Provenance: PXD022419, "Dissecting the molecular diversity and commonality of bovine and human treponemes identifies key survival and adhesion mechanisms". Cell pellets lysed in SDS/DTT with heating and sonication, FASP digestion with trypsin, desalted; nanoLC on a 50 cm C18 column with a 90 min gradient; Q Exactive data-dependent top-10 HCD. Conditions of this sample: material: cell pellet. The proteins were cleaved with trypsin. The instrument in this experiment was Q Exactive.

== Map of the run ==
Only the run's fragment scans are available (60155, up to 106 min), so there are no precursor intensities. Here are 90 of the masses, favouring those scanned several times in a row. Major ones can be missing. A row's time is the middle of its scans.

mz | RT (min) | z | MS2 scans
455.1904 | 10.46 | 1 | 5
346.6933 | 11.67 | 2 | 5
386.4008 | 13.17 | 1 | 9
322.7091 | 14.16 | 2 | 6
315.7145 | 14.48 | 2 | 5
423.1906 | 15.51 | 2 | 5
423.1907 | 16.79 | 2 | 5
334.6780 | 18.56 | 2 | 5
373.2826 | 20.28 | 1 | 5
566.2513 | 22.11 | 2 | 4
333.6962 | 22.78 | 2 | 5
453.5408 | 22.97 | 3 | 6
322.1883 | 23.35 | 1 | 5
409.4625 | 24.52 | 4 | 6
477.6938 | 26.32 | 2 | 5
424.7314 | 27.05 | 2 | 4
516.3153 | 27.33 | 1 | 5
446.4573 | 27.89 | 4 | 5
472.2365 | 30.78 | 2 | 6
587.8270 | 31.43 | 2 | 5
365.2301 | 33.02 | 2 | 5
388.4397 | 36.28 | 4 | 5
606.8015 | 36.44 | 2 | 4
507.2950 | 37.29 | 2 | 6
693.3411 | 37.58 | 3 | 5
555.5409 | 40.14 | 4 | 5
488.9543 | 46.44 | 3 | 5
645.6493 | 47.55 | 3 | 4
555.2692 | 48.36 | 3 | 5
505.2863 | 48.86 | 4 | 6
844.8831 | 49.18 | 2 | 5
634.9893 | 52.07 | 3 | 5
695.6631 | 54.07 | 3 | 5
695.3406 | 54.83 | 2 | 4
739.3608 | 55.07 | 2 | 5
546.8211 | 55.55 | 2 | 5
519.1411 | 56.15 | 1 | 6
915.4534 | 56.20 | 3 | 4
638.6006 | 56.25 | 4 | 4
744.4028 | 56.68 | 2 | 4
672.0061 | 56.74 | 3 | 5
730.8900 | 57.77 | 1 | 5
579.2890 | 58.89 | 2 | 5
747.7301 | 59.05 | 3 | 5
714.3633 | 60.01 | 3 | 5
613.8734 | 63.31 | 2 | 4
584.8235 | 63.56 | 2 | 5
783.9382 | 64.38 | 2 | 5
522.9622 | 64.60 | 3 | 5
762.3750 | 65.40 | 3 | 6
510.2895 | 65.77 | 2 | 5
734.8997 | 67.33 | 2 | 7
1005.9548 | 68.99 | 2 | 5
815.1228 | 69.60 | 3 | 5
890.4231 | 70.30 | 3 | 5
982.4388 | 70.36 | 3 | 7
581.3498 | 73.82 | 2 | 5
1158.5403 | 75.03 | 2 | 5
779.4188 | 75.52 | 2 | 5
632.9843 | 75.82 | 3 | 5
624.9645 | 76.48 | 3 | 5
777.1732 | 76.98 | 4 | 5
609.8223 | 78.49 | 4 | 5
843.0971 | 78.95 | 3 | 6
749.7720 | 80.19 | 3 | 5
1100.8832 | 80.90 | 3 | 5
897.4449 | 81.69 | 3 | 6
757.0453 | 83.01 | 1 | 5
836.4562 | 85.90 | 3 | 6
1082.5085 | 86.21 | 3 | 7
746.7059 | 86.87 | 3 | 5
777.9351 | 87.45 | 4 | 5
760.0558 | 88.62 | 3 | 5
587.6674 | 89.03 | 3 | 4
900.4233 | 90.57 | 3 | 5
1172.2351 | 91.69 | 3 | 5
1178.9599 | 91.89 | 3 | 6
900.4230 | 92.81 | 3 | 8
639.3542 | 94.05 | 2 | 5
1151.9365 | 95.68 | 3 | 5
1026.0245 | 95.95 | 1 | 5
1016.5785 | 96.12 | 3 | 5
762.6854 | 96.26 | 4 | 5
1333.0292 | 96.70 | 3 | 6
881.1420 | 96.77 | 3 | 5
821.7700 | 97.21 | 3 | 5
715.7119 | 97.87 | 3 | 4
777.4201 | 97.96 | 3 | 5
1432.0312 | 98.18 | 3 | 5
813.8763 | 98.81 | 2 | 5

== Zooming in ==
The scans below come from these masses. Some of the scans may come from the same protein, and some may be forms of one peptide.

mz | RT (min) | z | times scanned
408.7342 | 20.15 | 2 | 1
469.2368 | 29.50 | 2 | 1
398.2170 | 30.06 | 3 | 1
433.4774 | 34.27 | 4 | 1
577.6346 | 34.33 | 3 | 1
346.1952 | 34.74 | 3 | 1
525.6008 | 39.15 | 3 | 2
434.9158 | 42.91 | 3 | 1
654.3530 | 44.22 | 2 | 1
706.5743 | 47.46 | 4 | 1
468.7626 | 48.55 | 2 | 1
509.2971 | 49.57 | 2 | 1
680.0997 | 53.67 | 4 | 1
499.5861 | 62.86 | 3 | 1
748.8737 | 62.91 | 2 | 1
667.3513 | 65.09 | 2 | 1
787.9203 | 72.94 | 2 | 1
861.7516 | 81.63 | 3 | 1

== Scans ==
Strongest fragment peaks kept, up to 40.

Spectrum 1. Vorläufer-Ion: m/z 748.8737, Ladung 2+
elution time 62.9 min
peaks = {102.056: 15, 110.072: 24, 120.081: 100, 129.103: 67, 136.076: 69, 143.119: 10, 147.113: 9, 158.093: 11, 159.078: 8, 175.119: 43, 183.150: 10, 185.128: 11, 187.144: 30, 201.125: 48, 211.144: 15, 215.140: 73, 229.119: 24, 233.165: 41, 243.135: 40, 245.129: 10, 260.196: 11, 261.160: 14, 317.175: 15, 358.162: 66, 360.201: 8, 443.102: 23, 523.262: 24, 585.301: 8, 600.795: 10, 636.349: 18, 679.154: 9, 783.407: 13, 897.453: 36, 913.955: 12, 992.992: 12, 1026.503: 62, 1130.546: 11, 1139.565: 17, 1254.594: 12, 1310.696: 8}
Peak assignments: 175.119 (y1), 360.201 (y3), 523.262 (y4), 636.349 (y5), 783.407 (y6), 897.453 (y7), 1026.503 (y8), 243.135 (b2), 358.162 (b3), 158.093 (y1-NH3), 215.140 (a2), 201.125 (internal DI-CO), 229.119 (internal DI), 233.165 (internal FI-CO), 261.160 (internal FI), 102.056 (imm(E)), 120.081 (imm(F)), 136.076 (imm(Y))
Proposed peptides:
1. LEDIENFIYANR [secure]

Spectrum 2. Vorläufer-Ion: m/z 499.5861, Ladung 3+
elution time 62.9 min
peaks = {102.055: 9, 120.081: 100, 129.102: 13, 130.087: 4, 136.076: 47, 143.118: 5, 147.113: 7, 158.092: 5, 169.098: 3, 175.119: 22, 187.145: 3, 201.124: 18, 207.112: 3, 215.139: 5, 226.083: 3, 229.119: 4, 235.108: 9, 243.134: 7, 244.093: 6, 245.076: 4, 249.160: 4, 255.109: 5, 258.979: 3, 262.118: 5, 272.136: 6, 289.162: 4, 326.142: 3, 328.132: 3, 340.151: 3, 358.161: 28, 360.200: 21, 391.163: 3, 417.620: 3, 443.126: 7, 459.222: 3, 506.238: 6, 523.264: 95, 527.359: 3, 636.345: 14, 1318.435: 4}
Same neutral mass as scan 1, at another charge and at about the same time. Recurring here: scan 1's b2, b3, y1, y3, y4 and y5.
Peak assignments: 175.119 (y1), 289.162 (y2), 360.200 (y3), 523.264 (y4), 636.345 (y5), 243.134 (b2), 358.161 (b3), 158.092 (y1-NH3), 272.136 (y2-NH3), 506.238 (y4-NH3), 340.151 (b3-H2O), 215.139 (a2), 201.124 (internal DI-CO), 207.112 (internal YA-CO), 226.083 (internal EN-H2O), 229.119 (internal DI), 235.108 (internal YA), 244.093 (internal EN), 245.076 (internal ED), 262.118 (internal NF), 391.163 (internal ENF), 102.055 (imm(E)), 120.081 (imm(F)), 136.076 (imm(Y))
Proposed peptides:
1. LEDIENFIYANR [secure]

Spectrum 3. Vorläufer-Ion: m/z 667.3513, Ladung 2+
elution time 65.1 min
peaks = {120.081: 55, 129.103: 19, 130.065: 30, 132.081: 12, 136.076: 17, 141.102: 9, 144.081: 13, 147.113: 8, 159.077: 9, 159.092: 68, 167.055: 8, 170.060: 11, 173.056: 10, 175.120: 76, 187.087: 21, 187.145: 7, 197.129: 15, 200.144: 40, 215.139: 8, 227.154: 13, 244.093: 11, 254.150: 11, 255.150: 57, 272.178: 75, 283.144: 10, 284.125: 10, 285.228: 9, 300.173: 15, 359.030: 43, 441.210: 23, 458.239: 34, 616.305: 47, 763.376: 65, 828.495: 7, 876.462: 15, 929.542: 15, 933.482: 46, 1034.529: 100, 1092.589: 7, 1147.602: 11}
Peak assignments: 175.120 (y1), 616.305 (y6), 763.376 (y7), 933.482 (y9), 1034.529 (y10), 1147.602 (y11), 300.173 (b2), 458.239 (b4), 876.462 (b8), 441.210 (y4-NH3), 272.178 (a2), 159.077 (internal TG), 187.145 (internal LT-CO), 197.129 (internal LT-H2O), 215.139 (internal LT), 284.125 (internal PAD), 120.081 (imm(F)), 159.092 (imm(W))
Proposed peptides:
1. WLTGLFGTPADR [secure]

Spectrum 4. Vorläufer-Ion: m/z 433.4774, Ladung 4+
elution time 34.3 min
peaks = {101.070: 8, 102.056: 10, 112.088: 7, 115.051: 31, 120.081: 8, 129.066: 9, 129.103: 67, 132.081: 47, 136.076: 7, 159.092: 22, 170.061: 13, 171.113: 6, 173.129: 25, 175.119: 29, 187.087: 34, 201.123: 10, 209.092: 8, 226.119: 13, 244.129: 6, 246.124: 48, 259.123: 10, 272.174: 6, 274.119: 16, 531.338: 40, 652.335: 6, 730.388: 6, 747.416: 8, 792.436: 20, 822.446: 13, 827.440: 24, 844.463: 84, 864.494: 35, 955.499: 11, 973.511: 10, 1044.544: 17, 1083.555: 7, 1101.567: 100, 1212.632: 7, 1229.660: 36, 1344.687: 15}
Peak assignments: 175.119 (y1), 531.338 (y4), 747.416 (y6), 844.463 (y7), 973.511 (y8), 1044.544 (y9), 1101.567 (y10), 1229.660 (y11), 1344.687 (y12), 274.119 (b2), 730.388 (y6-NH3), 827.440 (y7-NH3), 955.499 (y8-H2O), 1083.555 (y10-H2O), 1212.632 (y11-NH3), 246.124 (a2), 101.070 (internal GA-CO), 129.066 (internal GA), 173.129 (internal TV-CO), 201.123 (internal TV), 244.129 (internal DK), 102.056 (imm(E)), 112.088 (imm(R-NH3)), 159.092 (imm(W))
Proposed peptides:
1. SWLDKGAEPTDTVRR [probable]

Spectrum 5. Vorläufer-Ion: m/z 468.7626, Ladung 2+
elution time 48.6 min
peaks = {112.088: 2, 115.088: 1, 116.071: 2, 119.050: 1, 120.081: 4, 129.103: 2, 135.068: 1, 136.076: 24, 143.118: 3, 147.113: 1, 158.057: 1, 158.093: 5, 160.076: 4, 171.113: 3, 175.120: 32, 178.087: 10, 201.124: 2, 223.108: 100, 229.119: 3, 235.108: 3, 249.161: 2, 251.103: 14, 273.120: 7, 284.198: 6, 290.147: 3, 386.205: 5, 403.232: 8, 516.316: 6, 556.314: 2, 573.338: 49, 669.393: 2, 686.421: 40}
Peak assignments: 175.120 (y1), 290.147 (y2), 403.232 (y3), 516.316 (y4), 573.338 (y5), 686.421 (y6), 251.103 (b2), 158.093 (y1-NH3), 273.120 (y2-NH3), 386.205 (y3-NH3), 556.314 (y5-NH3), 669.393 (y6-NH3), 223.108 (a2), 143.118 (internal LG-CO), 171.113 (internal LG), 201.124 (internal ID-CO), 229.119 (internal ID), 284.198 (internal LGI), 112.088 (imm(R-NH3)), 136.076 (imm(Y))
Proposed peptides:
1. SYLGIIDR [secure]

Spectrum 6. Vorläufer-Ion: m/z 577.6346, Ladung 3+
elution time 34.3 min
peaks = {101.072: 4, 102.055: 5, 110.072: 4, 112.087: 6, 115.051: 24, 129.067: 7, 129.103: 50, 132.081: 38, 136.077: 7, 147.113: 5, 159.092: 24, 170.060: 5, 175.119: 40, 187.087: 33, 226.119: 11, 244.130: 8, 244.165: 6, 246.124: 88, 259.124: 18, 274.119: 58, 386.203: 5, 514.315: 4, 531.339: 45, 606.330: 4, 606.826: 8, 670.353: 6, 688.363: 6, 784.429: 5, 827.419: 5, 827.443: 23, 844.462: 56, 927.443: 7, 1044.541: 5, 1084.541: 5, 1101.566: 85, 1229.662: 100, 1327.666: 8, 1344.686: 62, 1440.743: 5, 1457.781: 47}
The same neutral mass as scan 4, at another charge and at about the same time. The peaks in common include scan 4's b2, y1, y4, y7, y9, y10, y11 and y12.
Peak assignments: 175.119 (y1), 531.339 (y4), 844.462 (y7), 1044.541 (y9), 1101.566 (y10), 1229.662 (y11), 1344.686 (y12), 1457.781 (y13), 274.119 (b2), 514.315 (y4-NH3), 827.443 (y7-NH3), 1084.541 (y10-NH3), 606.330 (y11-H2O 2+), 606.826 (y11-NH3 2+), 1327.666 (y12-NH3), 1440.743 (y13-NH3), 246.124 (a2), 101.072 (internal GA-CO), 129.067 (internal GA), 244.130 (internal DK), 386.203 (internal KGAE), 670.353 (internal PTDTVR), 102.055 (imm(E)), 112.087 (imm(R-NH3)), 159.092 (imm(W))
Proposed peptides:
1. SWLDKGAEPTDTVRR [secure]

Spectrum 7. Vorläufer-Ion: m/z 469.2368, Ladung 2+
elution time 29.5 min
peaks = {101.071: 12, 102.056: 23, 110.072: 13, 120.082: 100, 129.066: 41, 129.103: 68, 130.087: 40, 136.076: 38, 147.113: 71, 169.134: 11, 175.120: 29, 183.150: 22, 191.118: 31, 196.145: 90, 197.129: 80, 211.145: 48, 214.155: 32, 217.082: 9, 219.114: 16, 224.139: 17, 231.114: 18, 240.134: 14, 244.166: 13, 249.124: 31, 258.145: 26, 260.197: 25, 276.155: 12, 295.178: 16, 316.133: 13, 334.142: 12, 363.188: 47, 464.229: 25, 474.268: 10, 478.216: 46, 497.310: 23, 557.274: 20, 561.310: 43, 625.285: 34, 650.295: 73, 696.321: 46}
Peak assignments: 147.113 (y1), 276.155 (y2), 363.188 (y3), 478.216 (y4), 625.285 (y5), 696.321 (y6), 129.103 (y1-H2O), 130.087 (y1-NH3), 258.145 (y2-H2O), 224.139 (b2-H2O), 295.178 (b3-H2O), 557.274 (b5-H2O), 101.071 (a1), 214.155 (a2), 334.142 (internal AFD), 102.056 (imm(E)), 120.082 (imm(F))
Proposed peptides:
1. QIAFDSEK [secure]

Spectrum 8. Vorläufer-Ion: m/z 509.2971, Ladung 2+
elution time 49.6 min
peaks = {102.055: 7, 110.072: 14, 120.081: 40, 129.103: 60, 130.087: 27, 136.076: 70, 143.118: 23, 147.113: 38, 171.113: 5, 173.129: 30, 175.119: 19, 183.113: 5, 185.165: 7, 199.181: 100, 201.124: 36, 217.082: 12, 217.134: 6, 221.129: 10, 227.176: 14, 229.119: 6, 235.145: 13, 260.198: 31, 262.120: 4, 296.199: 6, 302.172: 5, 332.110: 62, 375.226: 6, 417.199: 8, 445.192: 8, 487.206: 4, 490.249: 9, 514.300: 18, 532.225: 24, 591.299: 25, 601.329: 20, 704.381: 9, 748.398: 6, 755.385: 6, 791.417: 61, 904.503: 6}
Peak assignments: 147.113 (y1), 260.198 (y2), 375.226 (y3), 490.249 (y4), 591.299 (y5), 704.381 (y6), 791.417 (y7), 904.503 (y8), 227.176 (b2), 129.103 (y1-H2O), 130.087 (y1-NH3), 296.199 (b3-H2O), 199.181 (a2), 302.172 (internal SLT), 332.110 (internal TDD), 417.199 (internal SLTD), 445.192 (internal LTDD)
Proposed peptides:
1. LLSLTDDIK [secure]

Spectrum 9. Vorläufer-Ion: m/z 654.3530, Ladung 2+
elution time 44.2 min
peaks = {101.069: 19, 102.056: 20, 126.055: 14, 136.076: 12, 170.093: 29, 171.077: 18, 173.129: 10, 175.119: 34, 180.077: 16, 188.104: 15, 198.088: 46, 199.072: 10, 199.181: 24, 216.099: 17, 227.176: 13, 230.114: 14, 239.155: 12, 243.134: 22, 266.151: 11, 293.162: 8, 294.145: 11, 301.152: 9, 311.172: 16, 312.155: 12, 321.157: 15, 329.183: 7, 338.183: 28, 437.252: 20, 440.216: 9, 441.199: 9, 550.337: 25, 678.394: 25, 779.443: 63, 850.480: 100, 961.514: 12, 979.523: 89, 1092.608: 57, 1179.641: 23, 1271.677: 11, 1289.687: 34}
Peak assignments: 175.119 (y1), 338.183 (y2), 437.252 (y3), 550.337 (y4), 678.394 (y5), 779.443 (y6), 850.480 (y7), 979.523 (y8), 1092.608 (y9), 1179.641 (y10), 216.099 (b2), 329.183 (b3), 321.157 (y2-NH3), 961.514 (y8-H2O), 198.088 (b2-H2O), 199.072 (b2-NH3), 311.172 (b3-H2O), 312.155 (b3-NH3), 440.216 (b4-H2O), 441.199 (b4-NH3), 101.069 (a1), 188.104 (a2), 230.114 (internal TQ), 243.134 (internal LE), 301.152 (internal ATQ), 102.056 (imm(E)), 136.076 (imm(Y))
Proposed peptides:
1. QSLEATQLVYR [secure]

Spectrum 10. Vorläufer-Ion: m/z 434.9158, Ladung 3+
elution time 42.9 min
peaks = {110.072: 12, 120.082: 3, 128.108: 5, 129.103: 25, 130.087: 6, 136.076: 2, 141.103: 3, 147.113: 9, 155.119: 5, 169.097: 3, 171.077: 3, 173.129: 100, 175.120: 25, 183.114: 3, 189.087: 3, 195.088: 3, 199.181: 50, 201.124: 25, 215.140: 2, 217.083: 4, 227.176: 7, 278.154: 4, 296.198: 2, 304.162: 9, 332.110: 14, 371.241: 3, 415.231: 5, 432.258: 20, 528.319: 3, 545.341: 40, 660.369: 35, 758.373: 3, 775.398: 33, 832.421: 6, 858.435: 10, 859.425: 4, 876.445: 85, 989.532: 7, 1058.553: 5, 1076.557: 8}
Against scan 8, the neutral mass is about 285.15 Da heavier. Recurring here: that scan's b2. Shifted by that mass: that scan's y1 to 432.258 (y3 here), y2 to 545.341 (y4 here), y3 to 660.369 (y5 here), y4 to 775.398 (y6 here), y5 to 876.445 (y7 here).
Peak assignments: 175.120 (y1), 304.162 (y2), 432.258 (y3), 545.341 (y4), 660.369 (y5), 775.398 (y6), 876.445 (y7), 989.532 (y8), 1076.557 (y9), 227.176 (b2), 415.231 (y3-NH3), 528.319 (y4-NH3), 758.373 (y6-NH3), 858.435 (y7-H2O), 859.425 (y7-NH3), 1058.553 (y9-H2O), 296.198 (b3-H2O), 199.181 (a2), 173.129 (internal LS-CO), 183.114 (internal LS-H2O), 189.087 (internal TD-CO), 201.124 (internal LS), 215.140 (internal LT), 217.083 (internal TD), 332.110 (internal TDD)
Proposed peptides:
1. LLSLTDDIKER [secure]

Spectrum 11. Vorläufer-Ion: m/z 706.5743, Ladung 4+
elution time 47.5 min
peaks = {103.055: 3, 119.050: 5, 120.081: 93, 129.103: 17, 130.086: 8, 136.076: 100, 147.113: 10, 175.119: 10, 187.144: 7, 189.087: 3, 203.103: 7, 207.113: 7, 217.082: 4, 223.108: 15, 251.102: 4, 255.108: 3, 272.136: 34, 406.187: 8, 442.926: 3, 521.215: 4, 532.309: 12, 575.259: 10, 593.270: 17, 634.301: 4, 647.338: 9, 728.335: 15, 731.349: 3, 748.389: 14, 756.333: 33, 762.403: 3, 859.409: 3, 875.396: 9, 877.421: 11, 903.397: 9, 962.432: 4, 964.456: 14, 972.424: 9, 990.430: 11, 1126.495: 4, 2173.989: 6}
Peak assignments: 175.119 (y1), 406.187 (y3), 521.215 (y4), 634.301 (y5), 877.421 (y7), 2173.989 (y17), 859.409 (y7-H2O), 593.270 (y9-H2O 2+), 120.081 (imm(F)), 136.076 (imm(Y))
Proposed peptides:
1. SSFNDVPPNNQYKEYYDKLDAC[+57.0215]R [probable]

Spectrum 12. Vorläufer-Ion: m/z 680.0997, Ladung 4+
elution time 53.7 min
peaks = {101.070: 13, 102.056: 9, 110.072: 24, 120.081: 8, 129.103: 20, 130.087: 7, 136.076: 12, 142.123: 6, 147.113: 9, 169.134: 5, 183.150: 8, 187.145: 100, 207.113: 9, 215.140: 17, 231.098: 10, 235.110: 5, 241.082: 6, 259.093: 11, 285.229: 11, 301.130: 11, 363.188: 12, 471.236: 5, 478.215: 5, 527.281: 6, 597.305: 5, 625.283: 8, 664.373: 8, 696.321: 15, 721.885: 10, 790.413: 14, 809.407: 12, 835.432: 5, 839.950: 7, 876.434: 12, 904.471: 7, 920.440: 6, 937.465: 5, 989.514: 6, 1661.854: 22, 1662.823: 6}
Compared with scan 7, this peptide measures about 1779.91 Da heavier. The peaks in common include that scan's y1, y3, y4, y5 and y6.
Peak assignments: 147.113 (y1), 363.188 (y3), 478.215 (y4), 625.283 (y5), 696.321 (y6), 809.407 (y7), 937.465 (y8), 1661.854 (y15), 215.140 (b2), 129.103 (y1-H2O), 130.087 (y1-NH3), 231.098 (y4-NH3 2+), 920.440 (y8-NH3), 187.145 (a2), 241.082 (internal EE-H2O), 259.093 (internal EE), 301.130 (internal YH), 471.236 (internal GIYH), 101.070 (imm(Q)), 102.056 (imm(E)), 110.072 (imm(H)), 120.081 (imm(F)), 136.076 (imm(Y))
Proposed peptides:
1. TIEELGIYHPIAAEDKQIAFDSEK [probable]

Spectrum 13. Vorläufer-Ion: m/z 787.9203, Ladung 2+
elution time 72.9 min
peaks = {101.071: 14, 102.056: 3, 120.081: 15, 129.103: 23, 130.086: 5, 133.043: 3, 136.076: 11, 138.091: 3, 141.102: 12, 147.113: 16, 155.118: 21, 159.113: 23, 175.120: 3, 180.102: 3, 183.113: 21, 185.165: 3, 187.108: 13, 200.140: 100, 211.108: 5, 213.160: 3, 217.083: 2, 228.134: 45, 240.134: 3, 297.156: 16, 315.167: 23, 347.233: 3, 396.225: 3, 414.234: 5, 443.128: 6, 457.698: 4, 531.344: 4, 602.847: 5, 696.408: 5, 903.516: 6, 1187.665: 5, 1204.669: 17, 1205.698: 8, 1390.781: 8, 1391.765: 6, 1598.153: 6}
Peak assignments: nothing assigned
Proposed peptides: unidentified

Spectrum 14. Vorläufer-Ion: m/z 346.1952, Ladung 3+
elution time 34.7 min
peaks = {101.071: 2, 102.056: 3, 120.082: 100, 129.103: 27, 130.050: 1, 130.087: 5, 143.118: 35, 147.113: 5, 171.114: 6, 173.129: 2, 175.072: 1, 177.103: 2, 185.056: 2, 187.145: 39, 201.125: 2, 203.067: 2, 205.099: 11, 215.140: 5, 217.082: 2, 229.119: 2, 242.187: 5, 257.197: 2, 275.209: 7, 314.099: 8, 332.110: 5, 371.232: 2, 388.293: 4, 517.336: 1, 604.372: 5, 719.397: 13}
Peak assignments: 147.113 (y1), 275.209 (y2), 388.293 (y3), 517.336 (y4), 604.372 (y5), 719.397 (y6), 205.099 (b2), 129.103 (y1-H2O), 130.087 (y1-NH3), 257.197 (y2-H2O), 177.103 (a2), 143.118 (internal GL-CO), 171.114 (internal GL), 175.072 (internal DS-CO), 185.056 (internal DS-H2O), 201.125 (internal LD-CO), 203.067 (internal DS), 217.082 (internal SE), 229.119 (internal LD), 242.187 (internal LK), 314.099 (internal DSE-H2O), 332.110 (internal DSE), 371.232 (internal ELK), 102.056 (imm(E)), 120.082 (imm(F))
Proposed peptides:
1. FGLDSELKK [secure]

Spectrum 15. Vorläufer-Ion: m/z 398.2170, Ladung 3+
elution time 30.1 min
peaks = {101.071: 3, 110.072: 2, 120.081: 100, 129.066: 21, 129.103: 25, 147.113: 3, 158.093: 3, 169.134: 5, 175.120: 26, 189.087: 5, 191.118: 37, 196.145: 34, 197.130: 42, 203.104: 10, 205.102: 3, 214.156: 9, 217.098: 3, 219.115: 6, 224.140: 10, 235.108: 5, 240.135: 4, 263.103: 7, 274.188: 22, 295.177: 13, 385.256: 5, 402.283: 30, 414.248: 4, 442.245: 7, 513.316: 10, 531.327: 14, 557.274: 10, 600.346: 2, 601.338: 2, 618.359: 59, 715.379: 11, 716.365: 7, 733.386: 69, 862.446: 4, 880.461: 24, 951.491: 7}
Relative to scan 7, the neutral mass is about 255.17 Da heavier. Shifted by that mass: scan 7's y1 to 402.283 (y3 here), y2 to 531.327 (y4 here), y3 to 618.359 (y5 here), y4 to 733.386 (y6 here), y5 to 880.461 (y7 here).
Peak assignments: 175.120 (y1), 274.188 (y2), 402.283 (y3), 531.327 (y4), 618.359 (y5), 733.386 (y6), 880.461 (y7), 951.491 (y8), 158.093 (y1-NH3), 385.256 (y3-NH3), 513.316 (y4-H2O), 600.346 (y5-H2O), 601.338 (y5-NH3), 715.379 (y6-H2O), 716.365 (y6-NH3), 862.446 (y7-H2O), 224.140 (b2-H2O), 295.177 (b3-H2O), 442.245 (b4-H2O), 557.274 (b5-H2O), 101.071 (a1), 214.156 (a2), 191.118 (internal AF-CO), 219.115 (internal AF), 235.108 (internal FD-CO), 263.103 (internal FD), 120.081 (imm(F))
Proposed peptides:
1. QIAFDSEKVR [secure]

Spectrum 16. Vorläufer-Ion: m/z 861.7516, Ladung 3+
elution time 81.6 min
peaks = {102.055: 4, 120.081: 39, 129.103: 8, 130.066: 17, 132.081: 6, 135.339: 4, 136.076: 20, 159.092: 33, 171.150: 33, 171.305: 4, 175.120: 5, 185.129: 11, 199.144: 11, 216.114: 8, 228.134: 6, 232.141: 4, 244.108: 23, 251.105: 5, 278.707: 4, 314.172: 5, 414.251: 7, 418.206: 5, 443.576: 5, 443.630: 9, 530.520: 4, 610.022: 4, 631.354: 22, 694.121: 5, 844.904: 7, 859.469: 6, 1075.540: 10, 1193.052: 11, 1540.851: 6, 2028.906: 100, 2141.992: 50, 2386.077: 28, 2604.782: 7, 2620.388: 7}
Peak assignments: 175.120 (y1), 232.141 (y2), 631.354 (y6), 859.469 (y8), 1075.540 (y10), 2028.906 (y19), 2141.992 (y20), 1193.052 (y22 2+), 199.144 (b2), 171.150 (a2), 216.114 (internal GW-CO), 228.134 (internal NL), 244.108 (internal GW), 102.055 (imm(E)), 120.081 (imm(F)), 159.092 (imm(W))
Proposed peptides:
1. VVGWLPEDESAGFVSELDNLTAGR, carrying a sodium ion in place of a proton (+21.982 Da) at an undetermined site [uncertain]

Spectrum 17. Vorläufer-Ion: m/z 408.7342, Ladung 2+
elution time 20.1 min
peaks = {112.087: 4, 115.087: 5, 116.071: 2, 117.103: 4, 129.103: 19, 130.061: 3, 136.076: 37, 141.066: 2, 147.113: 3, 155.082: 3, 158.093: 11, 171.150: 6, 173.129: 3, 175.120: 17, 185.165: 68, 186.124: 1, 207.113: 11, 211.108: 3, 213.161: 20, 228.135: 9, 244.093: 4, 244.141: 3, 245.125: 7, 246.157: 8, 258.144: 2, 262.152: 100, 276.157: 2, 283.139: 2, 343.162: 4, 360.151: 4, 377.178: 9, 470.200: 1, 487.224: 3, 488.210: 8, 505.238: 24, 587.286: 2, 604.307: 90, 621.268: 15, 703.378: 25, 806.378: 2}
Peak assignments: 175.120 (y1), 262.152 (y2), 377.178 (y3), 505.238 (y4), 604.307 (y5), 703.378 (y6), 213.161 (b2), 158.093 (y1-NH3), 244.141 (y2-H2O), 245.125 (y2-NH3), 360.151 (y3-NH3), 487.224 (y4-H2O), 488.210 (y4-NH3), 587.286 (y5-NH3), 185.165 (a2), 228.135 (internal VQ), 244.093 (internal QD), 343.162 (internal VQD), 112.087 (imm(R-NH3))
Proposed peptides:
1. IVVQDSR [secure]

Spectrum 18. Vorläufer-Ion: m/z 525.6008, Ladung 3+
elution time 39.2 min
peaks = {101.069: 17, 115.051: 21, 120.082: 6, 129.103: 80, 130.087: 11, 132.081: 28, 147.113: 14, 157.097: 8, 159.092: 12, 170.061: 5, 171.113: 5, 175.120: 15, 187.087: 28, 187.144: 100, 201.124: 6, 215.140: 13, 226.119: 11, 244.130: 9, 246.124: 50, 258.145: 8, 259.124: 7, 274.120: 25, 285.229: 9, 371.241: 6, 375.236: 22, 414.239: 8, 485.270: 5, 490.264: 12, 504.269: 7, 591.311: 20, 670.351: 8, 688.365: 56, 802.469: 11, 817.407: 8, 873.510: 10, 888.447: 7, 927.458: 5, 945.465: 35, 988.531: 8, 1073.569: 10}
Compared with scan 4, the neutral mass is about 156.10 Da lighter. Shared peaks include scan 4's b2 and y1. Shifted by that mass: scan 4's y4 to 375.236 (y3 here), y6 to 591.311 (y5 here), y7 to 688.365 (y6 here), y8 to 817.407 (y7 here), y9 to 888.447 (y8 here).
Peak assignments: 175.120 (y1), 375.236 (y3), 490.264 (y4), 591.311 (y5), 688.365 (y6), 817.407 (y7), 888.447 (y8), 945.465 (y9), 1073.569 (y10), 274.120 (b2), 670.351 (y6-H2O), 927.458 (y9-H2O), 246.124 (a2), 414.239 (internal LDKG), 159.092 (imm(W))
Proposed peptides:
1. SWLDKGAEPTDTVR [secure]

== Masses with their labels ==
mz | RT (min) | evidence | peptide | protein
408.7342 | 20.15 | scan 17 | IVVQDSR | rpsP
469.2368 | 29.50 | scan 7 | QIAFDSEK | rpsP
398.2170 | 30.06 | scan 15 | QIAFDSEKVR | rpsP
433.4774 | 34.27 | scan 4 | SWLDKGAEPTDTVRR | rpsP
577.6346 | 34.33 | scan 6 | SWLDKGAEPTDTVRR | rpsP
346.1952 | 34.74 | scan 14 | FGLDSELKK | ATPase (A0A0B7GUZ4)
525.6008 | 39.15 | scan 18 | SWLDKGAEPTDTVR | rpsP
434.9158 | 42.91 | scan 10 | LLSLTDDIKER | ATPase (A0A0B7GUZ4)
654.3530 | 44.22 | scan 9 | QSLEATQLVYR | ATPase (A0A0B7GUZ4)
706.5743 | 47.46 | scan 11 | SSFNDVPPNNQYKEYYDKLDAC[+57.0215]R | ATPase (A0A0B7GUZ4)
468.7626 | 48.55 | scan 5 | SYLGIIDR | ATPase (A0A0B7GUZ4)
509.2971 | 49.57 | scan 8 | LLSLTDDIK | ATPase (A0A0B7GUZ4)
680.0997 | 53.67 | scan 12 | TIEELGIYHPIAAEDKQIAFDSEK | rpsP
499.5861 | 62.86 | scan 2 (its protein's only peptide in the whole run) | LEDIENFIYANR | DeoR/GlpR transcriptional regulator (A0AAE6ISN9) (rests on one peptide)
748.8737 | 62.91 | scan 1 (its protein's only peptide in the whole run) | LEDIENFIYANR | DeoR/GlpR transcriptional regulator (A0AAE6ISN9) (rests on one peptide)
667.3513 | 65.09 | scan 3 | WLTGLFGTPADR | ATPase (A0A0B7GUZ4)
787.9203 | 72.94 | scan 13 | unassigned | -
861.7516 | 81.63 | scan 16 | VVGWLPEDESAGFVSELDNLTAGR and a sodium ion in place of a proton (+21.982 Da), position not fixed by the fragments (only a guess) | ATPase (A0A0B7GUZ4), if the peptide is right

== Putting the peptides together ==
- Scans 3, 5, 8, 9, 10, 11 and 14: 7 peptides of ATPase (FUT82_06440, A0A0B7GUZ4, Treponema phagedenis). These scans cover residues 38-68, 89-99, 181-189, 259-269 and 424-435 of its 660 residues. Scan 16 may belong here too.
- Scans 4, 6, 7, 12, 15, 17 and 18: 6 peptides of Small ribosomal subunit protein bS16 (rpsP, A0A0B7GYM5, Treponema phagedenis). These scans cover residues 28-34 and 41-81 of its 90 residues.